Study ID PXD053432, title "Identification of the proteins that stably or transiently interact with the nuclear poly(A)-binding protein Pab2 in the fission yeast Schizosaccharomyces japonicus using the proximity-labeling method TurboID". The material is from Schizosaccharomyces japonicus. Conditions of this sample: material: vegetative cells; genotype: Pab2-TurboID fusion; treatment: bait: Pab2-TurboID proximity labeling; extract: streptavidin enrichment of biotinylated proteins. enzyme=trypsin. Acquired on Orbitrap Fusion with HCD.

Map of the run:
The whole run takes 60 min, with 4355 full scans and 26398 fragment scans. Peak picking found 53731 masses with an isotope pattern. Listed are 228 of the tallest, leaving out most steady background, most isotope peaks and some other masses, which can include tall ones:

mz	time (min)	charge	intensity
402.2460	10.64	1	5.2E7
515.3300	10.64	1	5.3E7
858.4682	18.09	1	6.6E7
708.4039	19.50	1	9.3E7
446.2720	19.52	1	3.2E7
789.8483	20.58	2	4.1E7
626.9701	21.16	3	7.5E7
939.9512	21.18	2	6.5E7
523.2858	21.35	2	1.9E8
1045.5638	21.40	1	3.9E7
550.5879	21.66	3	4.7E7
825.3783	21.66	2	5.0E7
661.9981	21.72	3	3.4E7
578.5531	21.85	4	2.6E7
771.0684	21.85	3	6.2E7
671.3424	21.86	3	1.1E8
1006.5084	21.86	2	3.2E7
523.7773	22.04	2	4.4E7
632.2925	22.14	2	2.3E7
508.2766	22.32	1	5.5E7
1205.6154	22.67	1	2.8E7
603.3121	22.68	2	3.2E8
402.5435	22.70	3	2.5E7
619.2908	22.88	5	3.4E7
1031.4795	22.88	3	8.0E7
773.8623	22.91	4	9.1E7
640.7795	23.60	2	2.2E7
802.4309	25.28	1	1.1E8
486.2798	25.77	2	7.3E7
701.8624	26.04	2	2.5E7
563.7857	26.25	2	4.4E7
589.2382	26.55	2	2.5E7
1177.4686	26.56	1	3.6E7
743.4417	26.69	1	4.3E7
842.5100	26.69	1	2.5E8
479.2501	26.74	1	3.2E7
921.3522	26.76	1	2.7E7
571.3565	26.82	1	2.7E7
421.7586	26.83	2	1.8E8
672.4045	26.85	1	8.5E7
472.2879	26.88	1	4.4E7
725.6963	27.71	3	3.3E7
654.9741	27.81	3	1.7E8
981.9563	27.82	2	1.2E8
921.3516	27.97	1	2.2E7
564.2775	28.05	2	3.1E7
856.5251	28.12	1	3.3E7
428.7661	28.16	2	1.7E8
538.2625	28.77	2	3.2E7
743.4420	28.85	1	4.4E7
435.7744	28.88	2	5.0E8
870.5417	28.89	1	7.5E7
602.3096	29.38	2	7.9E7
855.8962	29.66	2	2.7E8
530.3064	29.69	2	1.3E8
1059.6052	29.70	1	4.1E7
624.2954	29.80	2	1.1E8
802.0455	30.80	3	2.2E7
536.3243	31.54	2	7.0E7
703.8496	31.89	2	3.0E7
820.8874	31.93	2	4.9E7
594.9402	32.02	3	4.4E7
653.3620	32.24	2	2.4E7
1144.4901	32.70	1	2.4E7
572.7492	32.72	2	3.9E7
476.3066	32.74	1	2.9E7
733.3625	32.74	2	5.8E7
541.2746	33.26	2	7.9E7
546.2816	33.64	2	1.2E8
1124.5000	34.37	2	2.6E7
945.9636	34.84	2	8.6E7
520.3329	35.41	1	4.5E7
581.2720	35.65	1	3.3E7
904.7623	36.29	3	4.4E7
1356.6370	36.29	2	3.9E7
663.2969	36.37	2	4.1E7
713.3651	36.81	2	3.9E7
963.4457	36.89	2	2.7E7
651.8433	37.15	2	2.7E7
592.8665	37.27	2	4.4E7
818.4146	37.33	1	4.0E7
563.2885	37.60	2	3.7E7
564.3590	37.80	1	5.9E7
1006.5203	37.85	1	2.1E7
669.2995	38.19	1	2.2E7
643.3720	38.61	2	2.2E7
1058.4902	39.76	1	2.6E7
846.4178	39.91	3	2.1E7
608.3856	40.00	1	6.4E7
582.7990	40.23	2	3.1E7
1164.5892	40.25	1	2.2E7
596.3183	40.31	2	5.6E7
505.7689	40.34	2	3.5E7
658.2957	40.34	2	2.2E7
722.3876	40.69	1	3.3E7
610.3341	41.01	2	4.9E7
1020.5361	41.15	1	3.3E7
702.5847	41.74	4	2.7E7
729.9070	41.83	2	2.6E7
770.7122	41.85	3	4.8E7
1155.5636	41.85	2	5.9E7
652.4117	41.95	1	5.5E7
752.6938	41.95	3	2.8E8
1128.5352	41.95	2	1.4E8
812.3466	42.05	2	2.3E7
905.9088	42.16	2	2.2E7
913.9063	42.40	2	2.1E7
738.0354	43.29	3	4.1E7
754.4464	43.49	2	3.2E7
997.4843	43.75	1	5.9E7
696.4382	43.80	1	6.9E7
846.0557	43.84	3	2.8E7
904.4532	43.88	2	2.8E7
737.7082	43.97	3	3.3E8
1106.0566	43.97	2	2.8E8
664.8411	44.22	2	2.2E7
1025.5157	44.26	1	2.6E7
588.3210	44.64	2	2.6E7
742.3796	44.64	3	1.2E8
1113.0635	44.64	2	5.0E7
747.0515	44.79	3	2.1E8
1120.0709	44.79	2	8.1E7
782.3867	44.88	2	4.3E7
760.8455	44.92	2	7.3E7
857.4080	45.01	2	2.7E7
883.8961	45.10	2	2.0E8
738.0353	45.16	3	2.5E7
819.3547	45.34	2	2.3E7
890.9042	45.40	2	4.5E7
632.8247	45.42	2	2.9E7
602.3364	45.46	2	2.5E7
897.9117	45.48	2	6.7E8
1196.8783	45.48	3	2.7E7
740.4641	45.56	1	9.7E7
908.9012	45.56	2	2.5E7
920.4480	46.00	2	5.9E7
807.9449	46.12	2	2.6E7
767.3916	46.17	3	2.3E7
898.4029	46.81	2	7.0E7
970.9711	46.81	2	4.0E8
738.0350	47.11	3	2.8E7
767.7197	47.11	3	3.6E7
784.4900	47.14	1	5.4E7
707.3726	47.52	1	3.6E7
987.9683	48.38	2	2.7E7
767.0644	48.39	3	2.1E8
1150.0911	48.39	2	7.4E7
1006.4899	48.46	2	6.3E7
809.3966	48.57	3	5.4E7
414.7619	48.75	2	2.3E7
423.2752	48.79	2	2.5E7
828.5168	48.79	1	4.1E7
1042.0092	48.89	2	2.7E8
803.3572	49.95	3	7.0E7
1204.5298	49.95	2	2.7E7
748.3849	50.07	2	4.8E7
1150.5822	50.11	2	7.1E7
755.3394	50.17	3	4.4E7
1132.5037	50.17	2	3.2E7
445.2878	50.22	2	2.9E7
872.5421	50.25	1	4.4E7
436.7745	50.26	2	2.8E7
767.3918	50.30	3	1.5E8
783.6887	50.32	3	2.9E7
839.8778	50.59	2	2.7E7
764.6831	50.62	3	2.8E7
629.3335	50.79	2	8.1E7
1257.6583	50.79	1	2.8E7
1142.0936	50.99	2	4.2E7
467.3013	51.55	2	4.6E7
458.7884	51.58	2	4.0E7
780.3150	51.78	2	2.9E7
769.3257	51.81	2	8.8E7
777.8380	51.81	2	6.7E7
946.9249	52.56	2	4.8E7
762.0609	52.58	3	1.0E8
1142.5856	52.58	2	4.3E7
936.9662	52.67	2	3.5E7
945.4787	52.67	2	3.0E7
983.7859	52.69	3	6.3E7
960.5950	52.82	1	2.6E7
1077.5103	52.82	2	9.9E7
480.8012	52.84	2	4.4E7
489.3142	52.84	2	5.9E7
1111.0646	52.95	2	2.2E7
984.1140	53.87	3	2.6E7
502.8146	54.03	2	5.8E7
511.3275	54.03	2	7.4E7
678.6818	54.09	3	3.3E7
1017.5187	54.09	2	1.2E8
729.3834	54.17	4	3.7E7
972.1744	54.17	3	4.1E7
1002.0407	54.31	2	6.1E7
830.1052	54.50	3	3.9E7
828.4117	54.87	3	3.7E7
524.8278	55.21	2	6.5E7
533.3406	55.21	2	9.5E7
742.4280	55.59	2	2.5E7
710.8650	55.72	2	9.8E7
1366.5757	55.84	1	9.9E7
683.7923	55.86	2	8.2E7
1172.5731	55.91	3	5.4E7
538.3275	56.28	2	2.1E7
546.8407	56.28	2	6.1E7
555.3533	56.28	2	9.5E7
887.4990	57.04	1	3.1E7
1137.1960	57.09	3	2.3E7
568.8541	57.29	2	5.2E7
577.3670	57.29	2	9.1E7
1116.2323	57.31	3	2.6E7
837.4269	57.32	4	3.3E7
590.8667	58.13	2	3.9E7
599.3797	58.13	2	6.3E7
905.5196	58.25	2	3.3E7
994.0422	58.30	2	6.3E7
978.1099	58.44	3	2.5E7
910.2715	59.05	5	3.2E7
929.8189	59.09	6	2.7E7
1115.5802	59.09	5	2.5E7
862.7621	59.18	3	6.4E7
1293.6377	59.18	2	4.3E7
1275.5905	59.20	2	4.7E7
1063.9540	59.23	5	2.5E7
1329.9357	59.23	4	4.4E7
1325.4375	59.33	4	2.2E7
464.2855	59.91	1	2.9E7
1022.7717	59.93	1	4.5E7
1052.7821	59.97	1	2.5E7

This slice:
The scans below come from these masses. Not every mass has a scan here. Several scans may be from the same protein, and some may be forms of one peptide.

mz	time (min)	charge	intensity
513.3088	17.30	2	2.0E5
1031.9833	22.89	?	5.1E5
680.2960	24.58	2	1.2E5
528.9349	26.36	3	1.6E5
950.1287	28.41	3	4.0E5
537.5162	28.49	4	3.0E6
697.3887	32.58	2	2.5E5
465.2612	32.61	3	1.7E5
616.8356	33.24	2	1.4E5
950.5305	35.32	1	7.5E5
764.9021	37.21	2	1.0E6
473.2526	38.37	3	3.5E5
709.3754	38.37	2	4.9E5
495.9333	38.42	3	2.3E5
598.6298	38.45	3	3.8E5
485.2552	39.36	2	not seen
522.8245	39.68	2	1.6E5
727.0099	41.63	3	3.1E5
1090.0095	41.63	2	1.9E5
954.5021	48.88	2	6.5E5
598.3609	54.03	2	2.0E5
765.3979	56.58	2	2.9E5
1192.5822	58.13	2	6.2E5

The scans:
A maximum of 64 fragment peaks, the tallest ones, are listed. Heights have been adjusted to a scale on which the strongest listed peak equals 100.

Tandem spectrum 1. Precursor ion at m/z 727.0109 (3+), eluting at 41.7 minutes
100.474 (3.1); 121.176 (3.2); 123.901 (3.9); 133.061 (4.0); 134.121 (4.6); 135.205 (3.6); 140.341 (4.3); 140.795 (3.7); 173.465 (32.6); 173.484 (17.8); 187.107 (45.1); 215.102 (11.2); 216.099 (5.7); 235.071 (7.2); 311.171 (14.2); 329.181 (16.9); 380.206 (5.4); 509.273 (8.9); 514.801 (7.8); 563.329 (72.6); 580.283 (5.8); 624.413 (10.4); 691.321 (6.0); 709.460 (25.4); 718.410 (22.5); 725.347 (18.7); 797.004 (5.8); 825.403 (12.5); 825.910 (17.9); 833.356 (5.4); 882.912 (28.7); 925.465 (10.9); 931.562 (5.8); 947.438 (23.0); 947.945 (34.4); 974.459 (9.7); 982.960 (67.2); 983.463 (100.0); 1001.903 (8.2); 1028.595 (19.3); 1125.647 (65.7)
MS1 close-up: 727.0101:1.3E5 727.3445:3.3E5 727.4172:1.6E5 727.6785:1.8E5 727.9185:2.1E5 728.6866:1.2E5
Potential peptides: {"DVAEDNRPELDSITDFSQK": "90%"}
Identified fragments:
100.474 (3.1) [unknown]; 121.176 (3.2) [unknown]; 123.901 (3.9) [unknown]; 133.061 (4.0) [unknown]; 134.121 (4.6) [unknown]; 135.205 (3.6) [unknown]; 140.341 (4.3) [unknown]; 140.795 (3.7) [unknown]; 173.465 (32.6) [unknown]; 173.484 (17.8) [unknown]; 187.107 (45.1) [a(2)]; 215.102 (11.2) [b(2)]; 216.099 (5.7) [unknown]; 235.071 (7.2) [unknown]; 311.171 (14.2) [unknown]; 329.181 (16.9) [unknown]; 380.206 (5.4) [unknown]; 509.273 (8.9) [y(4)]; 514.801 (7.8) [unknown]; 563.329 (72.6) [unknown]; 580.283 (5.8) [unknown]; 624.413 (10.4) [unknown]; 691.321 (6.0) [unknown]; 709.460 (25.4) [unknown]; 718.410 (22.5) [unknown]; 725.347 (18.7) [y(6)]; 797.004 (5.8) [unknown]; 825.403 (12.5) [y(14)++]; 825.910 (17.9) [y(14)++ M+1]; 833.356 (5.4) [unknown]; 882.912 (28.7) [y(15)++]; 925.465 (10.9) [y(8)]; 931.562 (5.8) [unknown]; 947.438 (23.0) [y(16)++]; 947.945 (34.4) [y(16)++ M+1]; 974.459 (9.7) [y(17)-NH3++]; 982.960 (67.2) [y(17)++]; 983.463 (100.0) [y(17)++ M+1]; 1001.903 (8.2) [unknown]; 1028.595 (19.3) [unknown]; 1125.647 (65.7) [unknown]

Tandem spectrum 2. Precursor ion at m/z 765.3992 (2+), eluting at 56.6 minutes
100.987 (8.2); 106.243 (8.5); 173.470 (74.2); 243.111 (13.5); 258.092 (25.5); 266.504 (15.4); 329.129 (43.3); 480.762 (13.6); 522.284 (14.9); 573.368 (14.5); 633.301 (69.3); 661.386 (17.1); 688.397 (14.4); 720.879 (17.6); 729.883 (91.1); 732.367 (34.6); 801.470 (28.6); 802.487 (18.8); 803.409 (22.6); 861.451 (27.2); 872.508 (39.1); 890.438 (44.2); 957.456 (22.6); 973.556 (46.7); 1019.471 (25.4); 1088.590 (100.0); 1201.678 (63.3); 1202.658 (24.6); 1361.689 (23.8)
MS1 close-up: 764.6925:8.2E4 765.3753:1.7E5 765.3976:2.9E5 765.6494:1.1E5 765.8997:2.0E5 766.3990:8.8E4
Potential peptides: {"APC(cam)IDTALDLLAEK": "99%"}
Identified fragments:
100.987 (8.2) [unknown]; 106.243 (8.5) [unknown]; 173.470 (74.2) [unknown]; 243.111 (13.5) [unknown]; 258.092 (25.5) [int. PC(cam)]; 266.504 (15.4) [unknown]; 329.129 (43.3) [b(3)]; 480.762 (13.6) [unknown]; 522.284 (14.9) [unknown]; 573.368 (14.5) [y(5)]; 633.301 (69.3) [unknown]; 661.386 (17.1) [unknown]; 688.397 (14.4) [y(6)]; 720.879 (17.6) [y(13)-H2O++]; 729.883 (91.1) [y(13)++]; 732.367 (34.6) [unknown]; 801.470 (28.6) [y(7)]; 802.487 (18.8) [unknown]; 803.409 (22.6) [unknown]; 861.451 (27.2) [unknown]; 872.508 (39.1) [y(8)]; 890.438 (44.2) [unknown]; 957.456 (22.6) [unknown]; 973.556 (46.7) [y(9)]; 1019.471 (25.4) [unknown]; 1088.590 (100.0) [y(10)]; 1201.678 (63.3) [y(11)]; 1202.658 (24.6) [unknown]; 1361.689 (23.8) [y(12)]

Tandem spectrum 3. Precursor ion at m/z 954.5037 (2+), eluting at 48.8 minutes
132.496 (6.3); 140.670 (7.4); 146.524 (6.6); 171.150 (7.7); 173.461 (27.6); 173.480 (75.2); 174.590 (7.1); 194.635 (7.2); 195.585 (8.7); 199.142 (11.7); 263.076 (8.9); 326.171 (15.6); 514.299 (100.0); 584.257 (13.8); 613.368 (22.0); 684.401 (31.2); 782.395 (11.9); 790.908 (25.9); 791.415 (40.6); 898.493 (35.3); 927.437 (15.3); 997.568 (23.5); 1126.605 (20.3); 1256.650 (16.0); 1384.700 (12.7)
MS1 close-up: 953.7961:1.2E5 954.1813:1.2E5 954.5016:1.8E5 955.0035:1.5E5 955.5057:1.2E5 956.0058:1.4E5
Potential peptides: {"VVEPVEEEVDVAVPEIR": "99%"}
Identified fragments:
132.496 (6.3) [unknown]; 140.670 (7.4) [unknown]; 146.524 (6.6) [unknown]; 171.150 (7.7) [a(2)]; 173.461 (27.6) [unknown]; 173.480 (75.2) [unknown]; 174.590 (7.1) [unknown]; 194.635 (7.2) [unknown]; 195.585 (8.7) [unknown]; 199.142 (11.7) [b(2)]; 263.076 (8.9) [unknown]; 326.171 (15.6) [int. VEP]; 514.299 (100.0) [y(4)]; 584.257 (13.8) [int. PVEEE]; 613.368 (22.0) [y(5)]; 684.401 (31.2) [y(6)]; 782.395 (11.9) [b(7)]; 790.908 (25.9) [y(14)++]; 791.415 (40.6) [y(14)++ M+1]; 898.493 (35.3) [y(8)]; 927.437 (15.3) [unknown]; 997.568 (23.5) [y(9)]; 1126.605 (20.3) [y(10)]; 1256.650 (16.0) [unknown]; 1384.700 (12.7) [y(12)]

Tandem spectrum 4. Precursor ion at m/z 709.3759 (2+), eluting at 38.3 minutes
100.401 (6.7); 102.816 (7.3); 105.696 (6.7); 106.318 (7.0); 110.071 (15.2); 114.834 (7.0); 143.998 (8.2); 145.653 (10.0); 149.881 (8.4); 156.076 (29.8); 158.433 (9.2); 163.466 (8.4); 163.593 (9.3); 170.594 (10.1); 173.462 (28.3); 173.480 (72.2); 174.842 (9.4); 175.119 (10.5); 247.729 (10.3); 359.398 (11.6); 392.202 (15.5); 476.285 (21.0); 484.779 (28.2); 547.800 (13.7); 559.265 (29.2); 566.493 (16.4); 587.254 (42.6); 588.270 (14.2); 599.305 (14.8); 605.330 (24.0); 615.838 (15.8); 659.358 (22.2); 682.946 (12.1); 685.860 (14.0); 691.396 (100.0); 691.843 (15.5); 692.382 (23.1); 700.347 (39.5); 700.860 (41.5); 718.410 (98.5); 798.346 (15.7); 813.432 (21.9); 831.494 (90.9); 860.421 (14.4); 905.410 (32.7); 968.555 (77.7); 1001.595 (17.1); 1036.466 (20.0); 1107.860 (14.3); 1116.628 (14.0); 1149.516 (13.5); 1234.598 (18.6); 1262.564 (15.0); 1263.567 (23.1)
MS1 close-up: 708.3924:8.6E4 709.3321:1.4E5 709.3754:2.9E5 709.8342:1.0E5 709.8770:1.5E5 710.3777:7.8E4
Potential peptides: {"TSNFHIIESTLR": "99%"}
Identified fragments:
100.401 (6.7) [unknown]; 102.816 (7.3) [unknown]; 105.696 (6.7) [unknown]; 106.318 (7.0) [unknown]; 110.071 (15.2) [immonium H]; 114.834 (7.0) [unknown]; 143.998 (8.2) [unknown]; 145.653 (10.0) [unknown]; 149.881 (8.4) [unknown]; 156.076 (29.8) [unknown]; 158.433 (9.2) [unknown]; 163.466 (8.4) [unknown]; 163.593 (9.3) [unknown]; 170.594 (10.1) [unknown]; 173.462 (28.3) [unknown]; 173.480 (72.2) [unknown]; 174.842 (9.4) [unknown]; 175.119 (10.5) [y(1)]; 247.729 (10.3) [unknown]; 359.398 (11.6) [unknown]; 392.202 (15.5) [unknown]; 476.285 (21.0) [y(4)]; 484.779 (28.2) [y(8)++]; 547.800 (13.7) [unknown]; 559.265 (29.2) [a(5)]; 566.493 (16.4) [unknown]; 587.254 (42.6) [b(5)]; 588.270 (14.2) [unknown]; 599.305 (14.8) [unknown]; 605.330 (24.0) [y(5)]; 615.838 (15.8) [unknown]; 659.358 (22.2) [unknown]; 682.946 (12.1) [unknown]; 685.860 (14.0) [unknown]; 691.396 (100.0) [unknown]; 691.843 (15.5) [unknown]; 692.382 (23.1) [unknown]; 700.347 (39.5) [b(6)]; 700.860 (41.5) [p-NH3++]; 718.410 (98.5) [y(6)]; 798.346 (15.7) [unknown]; 813.432 (21.9) [b(7)]; 831.494 (90.9) [y(7)]; 860.421 (14.4) [unknown]; 905.410 (32.7) [unknown]; 968.555 (77.7) [y(8)]; 1001.595 (17.1) [unknown]; 1036.466 (20.0) [unknown]; 1107.860 (14.3) [unknown]; 1116.628 (14.0) [unknown]; 1149.516 (13.5) [unknown]; 1234.598 (18.6) [unknown]; 1262.564 (15.0) [unknown]; 1263.567 (23.1) [unknown]

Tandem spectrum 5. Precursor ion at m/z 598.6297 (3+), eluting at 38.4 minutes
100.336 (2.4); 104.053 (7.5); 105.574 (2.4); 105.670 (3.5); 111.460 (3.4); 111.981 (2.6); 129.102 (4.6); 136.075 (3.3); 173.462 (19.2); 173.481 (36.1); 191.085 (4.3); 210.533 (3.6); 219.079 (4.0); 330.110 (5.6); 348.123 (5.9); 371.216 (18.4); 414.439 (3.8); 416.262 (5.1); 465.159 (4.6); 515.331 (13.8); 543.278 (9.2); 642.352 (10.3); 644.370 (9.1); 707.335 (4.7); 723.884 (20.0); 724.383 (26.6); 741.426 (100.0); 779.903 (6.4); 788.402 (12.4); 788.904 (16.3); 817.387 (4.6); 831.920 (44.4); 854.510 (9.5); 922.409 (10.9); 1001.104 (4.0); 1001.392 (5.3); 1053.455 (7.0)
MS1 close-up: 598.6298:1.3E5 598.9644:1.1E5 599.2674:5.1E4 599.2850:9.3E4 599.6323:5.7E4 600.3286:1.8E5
Potential peptides: {"MSEYGEDKIPEVLQR": "99%"}
Identified fragments:
100.336 (2.4) [unknown]; 104.053 (7.5) [immonium M]; 105.574 (2.4) [unknown]; 105.670 (3.5) [unknown]; 111.460 (3.4) [unknown]; 111.981 (2.6) [unknown]; 129.102 (4.6) [unknown]; 136.075 (3.3) [immonium Y]; 173.462 (19.2) [unknown]; 173.481 (36.1) [unknown]; 191.085 (4.3) [a(2)]; 210.533 (3.6) [unknown]; 219.079 (4.0) [b(2)]; 330.110 (5.6) [b(3)-H2O]; 348.123 (5.9) [b(3)]; 371.216 (18.4) [y(6)++]; 414.439 (3.8) [unknown]; 416.262 (5.1) [y(3)]; 465.159 (4.6) [int. YGED]; 515.331 (13.8) [y(4)]; 543.278 (9.2) [unknown]; 642.352 (10.3) [y(11)++]; 644.370 (9.1) [y(5)]; 707.335 (4.7) [unknown]; 723.884 (20.0) [y(12)++]; 724.383 (26.6) [y(12)++ M+1]; 741.426 (100.0) [y(6)]; 779.903 (6.4) [unknown]; 788.402 (12.4) [y(13)++]; 788.904 (16.3) [y(13)++ M+1]; 817.387 (4.6) [unknown]; 831.920 (44.4) [y(14)++]; 854.510 (9.5) [y(7)]; 922.409 (10.9) [unknown]; 1001.104 (4.0) [unknown]; 1001.392 (5.3) [unknown]; 1053.455 (7.0) [b(9)]

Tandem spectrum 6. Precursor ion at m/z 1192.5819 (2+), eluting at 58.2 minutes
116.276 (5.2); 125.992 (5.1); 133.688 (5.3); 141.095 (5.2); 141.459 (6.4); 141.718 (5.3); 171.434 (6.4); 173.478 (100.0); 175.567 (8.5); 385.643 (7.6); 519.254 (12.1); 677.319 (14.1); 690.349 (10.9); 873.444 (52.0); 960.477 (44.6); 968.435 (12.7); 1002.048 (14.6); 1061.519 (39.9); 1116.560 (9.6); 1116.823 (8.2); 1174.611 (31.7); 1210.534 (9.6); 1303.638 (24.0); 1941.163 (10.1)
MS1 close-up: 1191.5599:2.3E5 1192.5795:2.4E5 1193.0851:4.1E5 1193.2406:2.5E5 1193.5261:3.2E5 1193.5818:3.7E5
Potential peptides: {"ALSDFGVDYIELTSPVASEQSR": "90%"}
Identified fragments:
116.276 (5.2) [unknown]; 125.992 (5.1) [unknown]; 133.688 (5.3) [unknown]; 141.095 (5.2) [unknown]; 141.459 (6.4) [unknown]; 141.718 (5.3) [unknown]; 171.434 (6.4) [unknown]; 173.478 (100.0) [unknown]; 175.567 (8.5) [unknown]; 385.643 (7.6) [unknown]; 519.254 (12.1) [y(4)]; 677.319 (14.1) [y(6)]; 690.349 (10.9) [b(7)]; 873.444 (52.0) [y(8)]; 960.477 (44.6) [y(9)]; 968.435 (12.7) [b(9)]; 1002.048 (14.6) [unknown]; 1061.519 (39.9) [y(10)]; 1116.560 (9.6) [unknown]; 1116.823 (8.2) [unknown]; 1174.611 (31.7) [y(11)]; 1210.534 (9.6) [unknown]; 1303.638 (24.0) [y(12)]; 1941.163 (10.1) [unknown]

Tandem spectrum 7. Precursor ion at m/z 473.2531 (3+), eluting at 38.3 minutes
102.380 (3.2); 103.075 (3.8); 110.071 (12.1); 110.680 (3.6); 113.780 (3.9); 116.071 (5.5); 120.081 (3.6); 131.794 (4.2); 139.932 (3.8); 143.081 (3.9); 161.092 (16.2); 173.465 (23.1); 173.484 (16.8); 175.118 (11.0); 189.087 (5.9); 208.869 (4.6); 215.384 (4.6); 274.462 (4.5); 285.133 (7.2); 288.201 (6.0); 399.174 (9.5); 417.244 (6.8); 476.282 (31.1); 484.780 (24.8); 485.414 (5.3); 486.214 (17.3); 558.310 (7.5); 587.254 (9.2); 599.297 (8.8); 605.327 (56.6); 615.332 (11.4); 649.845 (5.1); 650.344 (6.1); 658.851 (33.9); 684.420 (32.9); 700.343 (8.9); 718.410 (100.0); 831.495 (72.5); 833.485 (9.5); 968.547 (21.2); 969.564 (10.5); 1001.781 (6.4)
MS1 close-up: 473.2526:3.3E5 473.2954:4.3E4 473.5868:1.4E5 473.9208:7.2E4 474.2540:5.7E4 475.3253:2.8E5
The same neutral mass as scan 4, at another charge and at about the same time. Recurring here: that scan's b(6), y(1), y(4), y(5), y(6), y(7), y(8) and y(8)++.
Potential peptides: {"TSNFHIIESTLR": "99%"}
Identified fragments:
102.380 (3.2) [unknown]; 103.075 (3.8) [unknown]; 110.071 (12.1) [immonium H]; 110.680 (3.6) [unknown]; 113.780 (3.9) [unknown]; 116.071 (5.5) [unknown]; 120.081 (3.6) [immonium F]; 131.794 (4.2) [unknown]; 139.932 (3.8) [unknown]; 143.081 (3.9) [unknown]; 161.092 (16.2) [a(2)]; 173.465 (23.1) [unknown]; 173.484 (16.8) [unknown]; 175.118 (11.0) [y(1)]; 189.087 (5.9) [b(2)]; 208.869 (4.6) [unknown]; 215.384 (4.6) [unknown]; 274.462 (4.5) [unknown]; 285.133 (7.2) [int. FH]; 288.201 (6.0) [y(2)]; 399.174 (9.5) [int. NFH]; 417.244 (6.8) [unknown]; 476.282 (31.1) [y(4)]; 484.780 (24.8) [y(8)++]; 485.414 (5.3) [unknown]; 486.214 (17.3) [unknown]; 558.310 (7.5) [y(9)++]; 587.254 (9.2) [b(5)]; 599.297 (8.8) [unknown]; 605.327 (56.6) [y(5)]; 615.332 (11.4) [y(10)++]; 649.845 (5.1) [y(11)-H2O++]; 650.344 (6.1) [y(11)-NH3++]; 658.851 (33.9) [y(11)++]; 684.420 (32.9) [unknown]; 700.343 (8.9) [b(6)]; 718.410 (100.0) [y(6)]; 831.495 (72.5) [y(7)]; 833.485 (9.5) [unknown]; 968.547 (21.2) [y(8)]; 969.564 (10.5) [unknown]; 1001.781 (6.4) [unknown]

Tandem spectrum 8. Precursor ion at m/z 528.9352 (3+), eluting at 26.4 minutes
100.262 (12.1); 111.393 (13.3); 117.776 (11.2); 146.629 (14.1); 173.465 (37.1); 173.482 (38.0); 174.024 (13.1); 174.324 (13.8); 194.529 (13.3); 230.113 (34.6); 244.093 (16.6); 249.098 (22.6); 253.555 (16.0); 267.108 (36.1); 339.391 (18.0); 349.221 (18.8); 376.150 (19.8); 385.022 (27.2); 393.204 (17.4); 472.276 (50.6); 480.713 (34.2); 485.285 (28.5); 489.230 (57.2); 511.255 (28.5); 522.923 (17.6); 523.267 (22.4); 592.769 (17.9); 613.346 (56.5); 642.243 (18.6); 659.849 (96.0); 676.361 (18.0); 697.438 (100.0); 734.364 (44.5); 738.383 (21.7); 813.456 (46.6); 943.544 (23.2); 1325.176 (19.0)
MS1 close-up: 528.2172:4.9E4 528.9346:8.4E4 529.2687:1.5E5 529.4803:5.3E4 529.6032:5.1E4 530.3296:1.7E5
Potential peptides: {"EHPYDPEKDTILK": "40%"}
Identified fragments:
100.262 (12.1) [unknown]; 111.393 (13.3) [unknown]; 117.776 (11.2) [unknown]; 146.629 (14.1) [unknown]; 173.465 (37.1) [unknown]; 173.482 (38.0) [unknown]; 174.024 (13.1) [unknown]; 174.324 (13.8) [unknown]; 194.529 (13.3) [unknown]; 230.113 (34.6) [unknown]; 244.093 (16.6) [unknown]; 249.098 (22.6) [b(2)-H2O]; 253.555 (16.0) [unknown]; 267.108 (36.1) [b(2)]; 339.391 (18.0) [unknown]; 349.221 (18.8) [unknown]; 376.150 (19.8) [int. PYD]; 385.022 (27.2) [unknown]; 393.204 (17.4) [unknown]; 472.276 (50.6) [y(8)++]; 480.713 (34.2) [unknown]; 485.285 (28.5) [unknown]; 489.230 (57.2) [unknown]; 511.255 (28.5) [unknown]; 522.923 (17.6) [unknown]; 523.267 (22.4) [unknown]; 592.769 (17.9) [unknown]; 613.346 (56.5) [unknown]; 642.243 (18.6) [b(5)]; 659.849 (96.0) [y(11)++]; 676.361 (18.0) [unknown]; 697.438 (100.0) [unknown]; 734.364 (44.5) [unknown]; 738.383 (21.7) [unknown]; 813.456 (46.6) [unknown]; 943.544 (23.2) [y(8)]; 1325.176 (19.0) [unknown]

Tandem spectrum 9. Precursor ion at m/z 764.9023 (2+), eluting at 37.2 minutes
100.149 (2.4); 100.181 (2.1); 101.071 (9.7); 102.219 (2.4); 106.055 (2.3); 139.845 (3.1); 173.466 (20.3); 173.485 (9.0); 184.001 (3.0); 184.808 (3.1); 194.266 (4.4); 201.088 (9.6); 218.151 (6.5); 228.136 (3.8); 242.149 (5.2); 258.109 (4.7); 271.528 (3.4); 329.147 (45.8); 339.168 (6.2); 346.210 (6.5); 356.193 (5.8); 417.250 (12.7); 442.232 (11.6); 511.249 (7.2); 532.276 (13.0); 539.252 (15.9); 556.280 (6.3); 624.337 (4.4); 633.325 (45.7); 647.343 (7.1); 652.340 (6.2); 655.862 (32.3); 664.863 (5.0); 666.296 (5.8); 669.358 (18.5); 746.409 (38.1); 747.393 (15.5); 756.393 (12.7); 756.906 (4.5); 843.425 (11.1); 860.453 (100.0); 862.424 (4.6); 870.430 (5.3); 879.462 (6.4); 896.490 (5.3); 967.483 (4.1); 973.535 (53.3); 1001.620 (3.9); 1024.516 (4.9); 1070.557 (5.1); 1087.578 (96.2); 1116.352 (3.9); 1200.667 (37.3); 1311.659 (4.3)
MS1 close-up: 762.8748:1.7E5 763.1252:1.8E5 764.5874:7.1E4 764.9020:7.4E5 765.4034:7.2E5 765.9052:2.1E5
Potential peptides: {"AEQLNLNLTDAQAK": "99%"}
Identified fragments:
100.149 (2.4) [unknown]; 100.181 (2.1) [unknown]; 101.071 (9.7) [immonium Q]; 102.219 (2.4) [unknown]; 106.055 (2.3) [unknown]; 139.845 (3.1) [unknown]; 173.466 (20.3) [unknown]; 173.485 (9.0) [unknown]; 184.001 (3.0) [unknown]; 184.808 (3.1) [unknown]; 194.266 (4.4) [unknown]; 201.088 (9.6) [b(2)]; 218.151 (6.5) [y(2)]; 228.136 (3.8) [int. LN]; 242.149 (5.2) [int. QL]; 258.109 (4.7) [int. EQ]; 271.528 (3.4) [unknown]; 329.147 (45.8) [b(3)]; 339.168 (6.2) [unknown]; 346.210 (6.5) [y(3)]; 356.193 (5.8) [int. QLN]; 417.250 (12.7) [y(4)]; 442.232 (11.6) [b(4)]; 511.249 (7.2) [unknown]; 532.276 (13.0) [y(5)]; 539.252 (15.9) [b(5)-NH3]; 556.280 (6.3) [b(5)]; 624.337 (4.4) [unknown]; 633.325 (45.7) [y(6)]; 647.343 (7.1) [unknown]; 652.340 (6.2) [b(6)-NH3]; 655.862 (32.3) [y(12)-H2O++]; 664.863 (5.0) [y(12)++]; 666.296 (5.8) [unknown]; 669.358 (18.5) [b(6)]; 746.409 (38.1) [y(7)]; 747.393 (15.5) [unknown]; 756.393 (12.7) [p-NH3++]; 756.906 (4.5) [unknown]; 843.425 (11.1) [y(8)-NH3]; 860.453 (100.0) [y(8)]; 862.424 (4.6) [unknown]; 870.430 (5.3) [unknown]; 879.462 (6.4) [b(8)-NH3]; 896.490 (5.3) [b(8)]; 967.483 (4.1) [unknown]; 973.535 (53.3) [y(9)]; 1001.620 (3.9) [unknown]; 1024.516 (4.9) [unknown]; 1070.557 (5.1) [y(10)-NH3]; 1087.578 (96.2) [y(10)]; 1116.352 (3.9) [unknown]; 1200.667 (37.3) [y(11)]; 1311.659 (4.3) [b(12)]

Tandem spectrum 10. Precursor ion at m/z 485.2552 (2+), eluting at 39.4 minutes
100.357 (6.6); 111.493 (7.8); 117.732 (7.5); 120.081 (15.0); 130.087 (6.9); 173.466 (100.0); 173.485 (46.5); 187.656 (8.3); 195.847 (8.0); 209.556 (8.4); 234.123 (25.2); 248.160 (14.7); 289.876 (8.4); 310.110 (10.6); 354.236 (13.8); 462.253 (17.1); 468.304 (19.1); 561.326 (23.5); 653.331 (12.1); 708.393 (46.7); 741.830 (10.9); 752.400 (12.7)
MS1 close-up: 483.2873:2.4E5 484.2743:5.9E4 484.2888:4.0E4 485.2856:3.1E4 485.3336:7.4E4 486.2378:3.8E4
Potential peptides: {"NFFVVDTK": "90%"}
Identified fragments:
100.357 (6.6) [unknown]; 111.493 (7.8) [unknown]; 117.732 (7.5) [unknown]; 120.081 (15.0) [immonium F]; 130.087 (6.9) [y(1)-NH3]; 173.466 (100.0) [unknown]; 173.485 (46.5) [unknown]; 187.656 (8.3) [unknown]; 195.847 (8.0) [unknown]; 209.556 (8.4) [unknown]; 234.123 (25.2) [a(2)]; 248.160 (14.7) [y(2)]; 289.876 (8.4) [unknown]; 310.110 (10.6) [unknown]; 354.236 (13.8) [unknown]; 462.253 (17.1) [y(4)]; 468.304 (19.1) [unknown]; 561.326 (23.5) [y(5)]; 653.331 (12.1) [unknown]; 708.393 (46.7) [y(6)]; 741.830 (10.9) [unknown]; 752.400 (12.7) [unknown]

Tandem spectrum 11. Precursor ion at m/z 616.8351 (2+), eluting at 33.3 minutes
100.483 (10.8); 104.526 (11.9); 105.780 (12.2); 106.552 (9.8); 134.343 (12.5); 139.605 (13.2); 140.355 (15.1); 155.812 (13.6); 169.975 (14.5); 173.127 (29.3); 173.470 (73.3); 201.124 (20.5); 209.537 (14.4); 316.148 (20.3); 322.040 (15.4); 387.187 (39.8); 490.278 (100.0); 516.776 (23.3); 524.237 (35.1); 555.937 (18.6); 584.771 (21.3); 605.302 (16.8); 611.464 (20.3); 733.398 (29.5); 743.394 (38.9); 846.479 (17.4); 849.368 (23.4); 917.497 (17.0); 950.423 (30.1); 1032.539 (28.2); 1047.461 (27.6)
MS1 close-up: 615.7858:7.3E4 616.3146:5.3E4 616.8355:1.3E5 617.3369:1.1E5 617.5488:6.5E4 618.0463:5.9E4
Potential peptides: {"SIDALKDPAFR": "99%"}
Identified fragments:
100.483 (10.8) [unknown]; 104.526 (11.9) [unknown]; 105.780 (12.2) [unknown]; 106.552 (9.8) [unknown]; 134.343 (12.5) [unknown]; 139.605 (13.2) [unknown]; 140.355 (15.1) [unknown]; 155.812 (13.6) [unknown]; 169.975 (14.5) [unknown]; 173.127 (29.3) [a(2)]; 173.470 (73.3) [unknown]; 201.124 (20.5) [b(2)]; 209.537 (14.4) [unknown]; 316.148 (20.3) [b(3)]; 322.040 (15.4) [unknown]; 387.187 (39.8) [b(4)]; 490.278 (100.0) [y(4)]; 516.776 (23.3) [y(9)++]; 524.237 (35.1) [unknown]; 555.937 (18.6) [unknown]; 584.771 (21.3) [unknown]; 605.302 (16.8) [y(5)]; 611.464 (20.3) [unknown]; 733.398 (29.5) [y(6)]; 743.394 (38.9) [b(7)]; 846.479 (17.4) [y(7)]; 849.368 (23.4) [unknown]; 917.497 (17.0) [unknown]; 950.423 (30.1) [unknown]; 1032.539 (28.2) [y(9)]; 1047.461 (27.6) [unknown]

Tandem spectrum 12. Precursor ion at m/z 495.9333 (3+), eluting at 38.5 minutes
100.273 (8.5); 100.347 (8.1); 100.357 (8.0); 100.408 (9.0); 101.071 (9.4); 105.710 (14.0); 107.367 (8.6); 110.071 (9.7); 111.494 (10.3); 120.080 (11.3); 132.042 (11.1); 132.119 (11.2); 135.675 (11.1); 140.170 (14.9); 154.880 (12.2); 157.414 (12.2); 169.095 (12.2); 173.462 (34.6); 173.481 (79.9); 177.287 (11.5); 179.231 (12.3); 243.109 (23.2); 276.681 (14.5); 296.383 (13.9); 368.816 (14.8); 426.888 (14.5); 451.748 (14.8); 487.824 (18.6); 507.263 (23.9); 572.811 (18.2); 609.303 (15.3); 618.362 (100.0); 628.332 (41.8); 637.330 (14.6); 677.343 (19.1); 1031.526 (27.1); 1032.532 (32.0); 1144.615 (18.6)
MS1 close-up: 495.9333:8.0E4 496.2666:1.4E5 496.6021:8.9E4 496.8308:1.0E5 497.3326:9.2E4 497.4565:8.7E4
Potential peptides: {"VNQIEFHPQVFK": "75%"}
Identified fragments:
100.273 (8.5) [unknown]; 100.347 (8.1) [unknown]; 100.357 (8.0) [unknown]; 100.408 (9.0) [unknown]; 101.071 (9.4) [immonium Q]; 105.710 (14.0) [unknown]; 107.367 (8.6) [unknown]; 110.071 (9.7) [immonium H]; 111.494 (10.3) [unknown]; 120.080 (11.3) [immonium F]; 132.042 (11.1) [unknown]; 132.119 (11.2) [unknown]; 135.675 (11.1) [unknown]; 140.170 (14.9) [unknown]; 154.880 (12.2) [unknown]; 157.414 (12.2) [unknown]; 169.095 (12.2) [unknown]; 173.462 (34.6) [unknown]; 173.481 (79.9) [unknown]; 177.287 (11.5) [unknown]; 179.231 (12.3) [unknown]; 243.109 (23.2) [unknown]; 276.681 (14.5) [unknown]; 296.383 (13.9) [unknown]; 368.816 (14.8) [unknown]; 426.888 (14.5) [unknown]; 451.748 (14.8) [y(7)++]; 487.824 (18.6) [unknown]; 507.263 (23.9) [y(8)-H2O++]; 572.811 (18.2) [y(9)++]; 609.303 (15.3) [unknown]; 618.362 (100.0) [y(5)]; 628.332 (41.8) [y(10)-NH3++]; 637.330 (14.6) [unknown]; 677.343 (19.1) [unknown]; 1031.526 (27.1) [y(8)]; 1032.532 (32.0) [y(8) M+1]; 1144.615 (18.6) [y(9)]

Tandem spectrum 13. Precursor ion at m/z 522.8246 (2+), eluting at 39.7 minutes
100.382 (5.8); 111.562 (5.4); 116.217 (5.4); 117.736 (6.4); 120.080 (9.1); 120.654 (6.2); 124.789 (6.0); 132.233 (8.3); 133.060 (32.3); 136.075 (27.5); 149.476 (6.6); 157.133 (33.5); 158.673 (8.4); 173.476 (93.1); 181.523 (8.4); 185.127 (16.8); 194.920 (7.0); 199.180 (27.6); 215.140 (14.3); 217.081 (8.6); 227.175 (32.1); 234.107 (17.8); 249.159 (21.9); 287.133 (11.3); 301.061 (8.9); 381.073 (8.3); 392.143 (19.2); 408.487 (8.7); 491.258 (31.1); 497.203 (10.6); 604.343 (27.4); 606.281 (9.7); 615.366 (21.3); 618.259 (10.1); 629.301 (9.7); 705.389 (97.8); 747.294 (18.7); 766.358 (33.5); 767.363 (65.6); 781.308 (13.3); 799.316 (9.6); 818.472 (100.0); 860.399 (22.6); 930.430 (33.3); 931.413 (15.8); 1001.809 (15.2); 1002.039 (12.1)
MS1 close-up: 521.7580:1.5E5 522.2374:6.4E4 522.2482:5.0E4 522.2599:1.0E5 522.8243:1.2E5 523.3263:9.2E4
Potential peptides: {"LLITLTQSR": "85%"}
Identified fragments:
100.382 (5.8) [unknown]; 111.562 (5.4) [unknown]; 116.217 (5.4) [unknown]; 117.736 (6.4) [unknown]; 120.080 (9.1) [unknown]; 120.654 (6.2) [unknown]; 124.789 (6.0) [unknown]; 132.233 (8.3) [unknown]; 133.060 (32.3) [unknown]; 136.075 (27.5) [unknown]; 149.476 (6.6) [unknown]; 157.133 (33.5) [unknown]; 158.673 (8.4) [unknown]; 173.476 (93.1) [unknown]; 181.523 (8.4) [unknown]; 185.127 (16.8) [unknown]; 194.920 (7.0) [unknown]; 199.180 (27.6) [a(2)]; 215.140 (14.3) [unknown]; 217.081 (8.6) [unknown]; 227.175 (32.1) [b(2)]; 234.107 (17.8) [unknown]; 249.159 (21.9) [unknown]; 287.133 (11.3) [unknown]; 301.061 (8.9) [unknown]; 381.073 (8.3) [unknown]; 392.143 (19.2) [unknown]; 408.487 (8.7) [unknown]; 491.258 (31.1) [y(4)]; 497.203 (10.6) [unknown]; 604.343 (27.4) [y(5)]; 606.281 (9.7) [unknown]; 615.366 (21.3) [unknown]; 618.259 (10.1) [unknown]; 629.301 (9.7) [unknown]; 705.389 (97.8) [y(6)]; 747.294 (18.7) [unknown]; 766.358 (33.5) [unknown]; 767.363 (65.6) [unknown]; 781.308 (13.3) [unknown]; 799.316 (9.6) [unknown]; 818.472 (100.0) [y(7)]; 860.399 (22.6) [unknown]; 930.430 (33.3) [unknown]; 931.413 (15.8) [unknown]; 1001.809 (15.2) [unknown]; 1002.039 (12.1) [unknown]

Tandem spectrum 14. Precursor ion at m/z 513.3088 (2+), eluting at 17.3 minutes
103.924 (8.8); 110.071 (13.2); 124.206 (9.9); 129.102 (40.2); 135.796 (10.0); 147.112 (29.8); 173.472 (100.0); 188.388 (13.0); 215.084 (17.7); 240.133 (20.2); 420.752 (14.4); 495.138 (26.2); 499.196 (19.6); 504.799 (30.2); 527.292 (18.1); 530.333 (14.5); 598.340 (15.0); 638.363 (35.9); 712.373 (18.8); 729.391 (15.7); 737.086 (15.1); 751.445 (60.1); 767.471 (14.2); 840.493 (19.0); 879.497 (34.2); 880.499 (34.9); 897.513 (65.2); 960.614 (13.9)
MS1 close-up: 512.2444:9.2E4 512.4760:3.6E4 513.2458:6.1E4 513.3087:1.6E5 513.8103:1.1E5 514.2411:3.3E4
Potential peptides: {"KGPNVAALQK": "99%"}
Identified fragments:
103.924 (8.8) [unknown]; 110.071 (13.2) [unknown]; 124.206 (9.9) [unknown]; 129.102 (40.2) [y(1)-H2O]; 135.796 (10.0) [unknown]; 147.112 (29.8) [y(1)]; 173.472 (100.0) [unknown]; 188.388 (13.0) [unknown]; 215.084 (17.7) [unknown]; 240.133 (20.2) [b(5)-NH3++]; 420.752 (14.4) [y(8)++]; 495.138 (26.2) [unknown]; 499.196 (19.6) [unknown]; 504.799 (30.2) [p-NH3++]; 527.292 (18.1) [unknown]; 530.333 (14.5) [y(5)]; 598.340 (15.0) [unknown]; 638.363 (35.9) [b(7)]; 712.373 (18.8) [unknown]; 729.391 (15.7) [unknown]; 737.086 (15.1) [unknown]; 751.445 (60.1) [b(8)]; 767.471 (14.2) [unknown]; 840.493 (19.0) [y(8)]; 879.497 (34.2) [b(9)]; 880.499 (34.9) [y(9)-NH3]; 897.513 (65.2) [y(9)]; 960.614 (13.9) [unknown]

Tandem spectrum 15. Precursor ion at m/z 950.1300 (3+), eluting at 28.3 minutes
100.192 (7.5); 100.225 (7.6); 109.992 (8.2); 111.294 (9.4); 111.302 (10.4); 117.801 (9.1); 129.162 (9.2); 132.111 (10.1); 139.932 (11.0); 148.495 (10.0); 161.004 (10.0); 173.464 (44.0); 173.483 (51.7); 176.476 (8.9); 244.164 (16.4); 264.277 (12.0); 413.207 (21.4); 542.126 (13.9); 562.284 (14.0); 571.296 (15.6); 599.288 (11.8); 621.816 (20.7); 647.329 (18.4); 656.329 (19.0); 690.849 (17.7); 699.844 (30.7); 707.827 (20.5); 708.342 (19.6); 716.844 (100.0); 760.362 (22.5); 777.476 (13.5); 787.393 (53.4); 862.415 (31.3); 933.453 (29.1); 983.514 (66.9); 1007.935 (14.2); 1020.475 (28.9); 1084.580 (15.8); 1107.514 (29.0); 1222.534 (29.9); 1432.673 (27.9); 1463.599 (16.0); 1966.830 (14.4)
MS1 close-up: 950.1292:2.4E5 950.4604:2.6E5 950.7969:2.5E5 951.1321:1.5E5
Potential peptides: {"KGTPSSQTPVTGTSSPLDSSATEESATPK": "90%"}
Identified fragments:
100.192 (7.5) [unknown]; 100.225 (7.6) [unknown]; 109.992 (8.2) [unknown]; 111.294 (9.4) [unknown]; 111.302 (10.4) [unknown]; 117.801 (9.1) [unknown]; 129.162 (9.2) [unknown]; 132.111 (10.1) [unknown]; 139.932 (11.0) [unknown]; 148.495 (10.0) [unknown]; 161.004 (10.0) [unknown]; 173.464 (44.0) [unknown]; 173.483 (51.7) [unknown]; 176.476 (8.9) [unknown]; 244.164 (16.4) [y(2)]; 264.277 (12.0) [unknown]; 413.207 (21.4) [unknown]; 542.126 (13.9) [unknown]; 562.284 (14.0) [b(12)-H2O++]; 571.296 (15.6) [b(12)++]; 599.288 (11.8) [unknown]; 621.816 (20.7) [b(13)++]; 647.329 (18.4) [unknown]; 656.329 (19.0) [b(14)-H2O++]; 690.849 (17.7) [unknown]; 699.844 (30.7) [b(15)-H2O++]; 707.827 (20.5) [y(14)-H2O++]; 708.342 (19.6) [y(14)-NH3++]; 716.844 (100.0) [y(14)++]; 760.362 (22.5) [y(15)++]; 777.476 (13.5) [unknown]; 787.393 (53.4) [b(8)]; 862.415 (31.3) [y(8)]; 933.453 (29.1) [y(9)]; 983.514 (66.9) [b(10)]; 1007.935 (14.2) [unknown]; 1020.475 (28.9) [y(10)]; 1084.580 (15.8) [b(11)]; 1107.514 (29.0) [y(11)]; 1222.534 (29.9) [y(12)]; 1432.673 (27.9) [y(14)]; 1463.599 (16.0) [unknown]; 1966.830 (14.4) [unknown]

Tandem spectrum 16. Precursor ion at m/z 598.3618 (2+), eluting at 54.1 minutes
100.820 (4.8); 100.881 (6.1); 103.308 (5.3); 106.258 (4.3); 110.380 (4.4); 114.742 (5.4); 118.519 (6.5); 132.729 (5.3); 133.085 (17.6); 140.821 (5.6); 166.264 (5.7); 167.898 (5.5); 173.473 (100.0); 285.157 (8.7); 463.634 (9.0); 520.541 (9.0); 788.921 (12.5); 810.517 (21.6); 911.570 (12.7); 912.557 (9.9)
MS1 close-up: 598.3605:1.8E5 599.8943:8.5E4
Potential peptides: {"NGITPLGALLAR": "60%"}
Identified fragments:
100.820 (4.8) [unknown]; 100.881 (6.1) [unknown]; 103.308 (5.3) [unknown]; 106.258 (4.3) [unknown]; 110.380 (4.4) [unknown]; 114.742 (5.4) [unknown]; 118.519 (6.5) [unknown]; 132.729 (5.3) [unknown]; 133.085 (17.6) [unknown]; 140.821 (5.6) [unknown]; 166.264 (5.7) [unknown]; 167.898 (5.5) [unknown]; 173.473 (100.0) [unknown]; 285.157 (8.7) [b(3)]; 463.634 (9.0) [unknown]; 520.541 (9.0) [unknown]; 788.921 (12.5) [unknown]; 810.517 (21.6) [y(8)]; 911.570 (12.7) [y(9)]; 912.557 (9.9) [unknown]

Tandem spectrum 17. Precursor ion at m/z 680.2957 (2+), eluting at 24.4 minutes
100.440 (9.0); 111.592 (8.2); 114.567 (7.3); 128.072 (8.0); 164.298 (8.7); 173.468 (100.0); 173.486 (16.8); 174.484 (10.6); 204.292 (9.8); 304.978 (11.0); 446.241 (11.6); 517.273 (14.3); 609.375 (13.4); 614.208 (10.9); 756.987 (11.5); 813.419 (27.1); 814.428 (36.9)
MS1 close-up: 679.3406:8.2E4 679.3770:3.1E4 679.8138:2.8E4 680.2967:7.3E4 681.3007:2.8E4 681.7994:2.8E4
Potential peptides: no confident match

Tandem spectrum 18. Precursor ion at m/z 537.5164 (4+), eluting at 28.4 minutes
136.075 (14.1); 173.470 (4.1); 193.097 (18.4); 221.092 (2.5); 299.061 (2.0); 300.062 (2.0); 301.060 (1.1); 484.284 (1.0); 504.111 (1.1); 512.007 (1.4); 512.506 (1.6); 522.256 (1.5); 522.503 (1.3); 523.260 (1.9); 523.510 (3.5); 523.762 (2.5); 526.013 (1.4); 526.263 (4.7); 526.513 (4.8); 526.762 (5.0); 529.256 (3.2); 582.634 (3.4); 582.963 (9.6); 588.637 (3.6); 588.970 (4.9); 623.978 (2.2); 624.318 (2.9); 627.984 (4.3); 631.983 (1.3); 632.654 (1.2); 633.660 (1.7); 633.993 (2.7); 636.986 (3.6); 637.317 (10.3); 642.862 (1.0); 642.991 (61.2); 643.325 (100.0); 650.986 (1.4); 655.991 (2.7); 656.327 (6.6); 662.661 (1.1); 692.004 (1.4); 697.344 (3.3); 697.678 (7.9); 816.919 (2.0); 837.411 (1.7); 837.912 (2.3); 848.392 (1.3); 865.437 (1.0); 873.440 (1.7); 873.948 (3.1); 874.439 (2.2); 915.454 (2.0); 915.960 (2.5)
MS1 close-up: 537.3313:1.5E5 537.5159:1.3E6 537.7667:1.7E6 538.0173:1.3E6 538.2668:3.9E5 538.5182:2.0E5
Potential peptides: unassigned

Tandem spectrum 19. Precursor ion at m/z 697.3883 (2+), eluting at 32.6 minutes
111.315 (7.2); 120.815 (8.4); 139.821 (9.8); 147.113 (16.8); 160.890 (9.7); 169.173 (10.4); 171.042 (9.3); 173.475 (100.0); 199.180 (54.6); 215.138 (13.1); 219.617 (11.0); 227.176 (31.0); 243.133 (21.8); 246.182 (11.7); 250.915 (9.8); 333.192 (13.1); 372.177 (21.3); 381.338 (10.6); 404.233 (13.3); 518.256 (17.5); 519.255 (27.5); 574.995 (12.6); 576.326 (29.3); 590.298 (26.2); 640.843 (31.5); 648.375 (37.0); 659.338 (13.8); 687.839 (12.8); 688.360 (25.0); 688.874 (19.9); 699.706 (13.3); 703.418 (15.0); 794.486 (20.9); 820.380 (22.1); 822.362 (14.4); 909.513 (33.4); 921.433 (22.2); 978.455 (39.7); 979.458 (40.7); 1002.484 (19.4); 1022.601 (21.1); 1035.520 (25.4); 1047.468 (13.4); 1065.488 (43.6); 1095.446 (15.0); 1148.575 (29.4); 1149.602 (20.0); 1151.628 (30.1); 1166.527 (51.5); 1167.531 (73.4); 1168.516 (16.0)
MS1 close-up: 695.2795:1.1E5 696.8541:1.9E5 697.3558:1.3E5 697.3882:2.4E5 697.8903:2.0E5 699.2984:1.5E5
Potential peptides: {"IEEIDHQGLLVK": "99%"}
Identified fragments:
111.315 (7.2) [unknown]; 120.815 (8.4) [unknown]; 139.821 (9.8) [unknown]; 147.113 (16.8) [y(1)]; 160.890 (9.7) [unknown]; 169.173 (10.4) [unknown]; 171.042 (9.3) [unknown]; 173.475 (100.0) [unknown]; 199.180 (54.6) [unknown]; 215.138 (13.1) [a(2)]; 219.617 (11.0) [unknown]; 227.176 (31.0) [unknown]; 243.133 (21.8) [b(2)]; 246.182 (11.7) [y(2)]; 250.915 (9.8) [unknown]; 333.192 (13.1) [unknown]; 372.177 (21.3) [b(3)]; 381.338 (10.6) [unknown]; 404.233 (13.3) [unknown]; 518.256 (17.5) [b(9)++]; 519.255 (27.5) [unknown]; 574.995 (12.6) [unknown]; 576.326 (29.3) [y(10)++]; 590.298 (26.2) [unknown]; 640.843 (31.5) [y(11)++]; 648.375 (37.0) [unknown]; 659.338 (13.8) [unknown]; 687.839 (12.8) [unknown]; 688.360 (25.0) [unknown]; 688.874 (19.9) [p-NH3++]; 699.706 (13.3) [unknown]; 703.418 (15.0) [unknown]; 794.486 (20.9) [y(7)]; 820.380 (22.1) [unknown]; 822.362 (14.4) [unknown]; 909.513 (33.4) [y(8)]; 921.433 (22.2) [unknown]; 978.455 (39.7) [unknown]; 979.458 (40.7) [unknown]; 1002.484 (19.4) [unknown]; 1022.601 (21.1) [y(9)]; 1035.520 (25.4) [b(9)]; 1047.468 (13.4) [unknown]; 1065.488 (43.6) [unknown]; 1095.446 (15.0) [unknown]; 1148.575 (29.4) [b(10)]; 1149.602 (20.0) [unknown]; 1151.628 (30.1) [y(10)]; 1166.527 (51.5) [unknown]; 1167.531 (73.4) [unknown]; 1168.516 (16.0) [unknown]

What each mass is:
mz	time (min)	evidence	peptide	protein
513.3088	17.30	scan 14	KGPNVAALQK	tif52
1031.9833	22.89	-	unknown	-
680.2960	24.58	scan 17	unknown	-
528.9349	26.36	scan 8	EHPYDPEKDTILK (only a guess)	vma7, if the peptide is right
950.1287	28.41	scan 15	KGTPSSQTPVTGTSSPLDSSATEESATPK	tif52
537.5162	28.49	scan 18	unknown	-
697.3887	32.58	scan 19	IEEIDHQGLLVK	nce103
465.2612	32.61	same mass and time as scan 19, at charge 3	IEEIDHQGLLVK	nce103
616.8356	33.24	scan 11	SIDALKDPAFR	tif52
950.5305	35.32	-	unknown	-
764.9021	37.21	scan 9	AEQLNLNLTDAQAK	lys4
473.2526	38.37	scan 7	TSNFHIIESTLR	lys4
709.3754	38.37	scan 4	TSNFHIIESTLR	lys4
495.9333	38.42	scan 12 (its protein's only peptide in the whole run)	VNQIEFHPQVFK (uncertain)	NADH/NADPH dependent indole-3-acetaldehyde reductase AKR3C2 (B6JZ45), if the peptide is right (rests on one peptide)
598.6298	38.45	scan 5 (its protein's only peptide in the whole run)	MSEYGEDKIPEVLQR	rrp15 (rests on one peptide)
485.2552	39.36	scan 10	NFFVVDTK	vma7
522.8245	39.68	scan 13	LLITLTQSR	tif52
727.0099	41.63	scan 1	DVAEDNRPELDSITDFSQK	nce103
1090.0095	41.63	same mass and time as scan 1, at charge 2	DVAEDNRPELDSITDFSQK	nce103
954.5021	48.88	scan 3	VVEPVEEEVDVAVPEIR	tif52
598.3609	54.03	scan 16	NGITPLGALLAR (uncertain)	lys4, if the peptide is right
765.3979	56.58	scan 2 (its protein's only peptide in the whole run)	APC(cam)IDTALDLLAEK	dfr1 (rests on one peptide)
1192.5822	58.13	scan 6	ALSDFGVDYIELTSPVASEQSR	lys4

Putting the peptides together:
- Scans 1 and 19: 2 peptides of Carbonic anhydrase (nce103, T0S145). These scans cover residues 8-19 and 158-176 of its 243 residues.
- Scans 3, 11, 13, 14 and 15: 5 peptides of Eukaryotic translation initiation factor 5B (tif52, B6K2T4). These scans cover residues 113-129, 156-184, 196-205, 645-653 and 1003-1013 of its 1034 residues.
- Scans 4, 6, 7 and 9: 3 peptides of homocitrate synthase (lys4, B6K7H6). These scans cover residues 60-71, 92-113 and 390-403 of its 454 residues. Scan 16 may belong here too.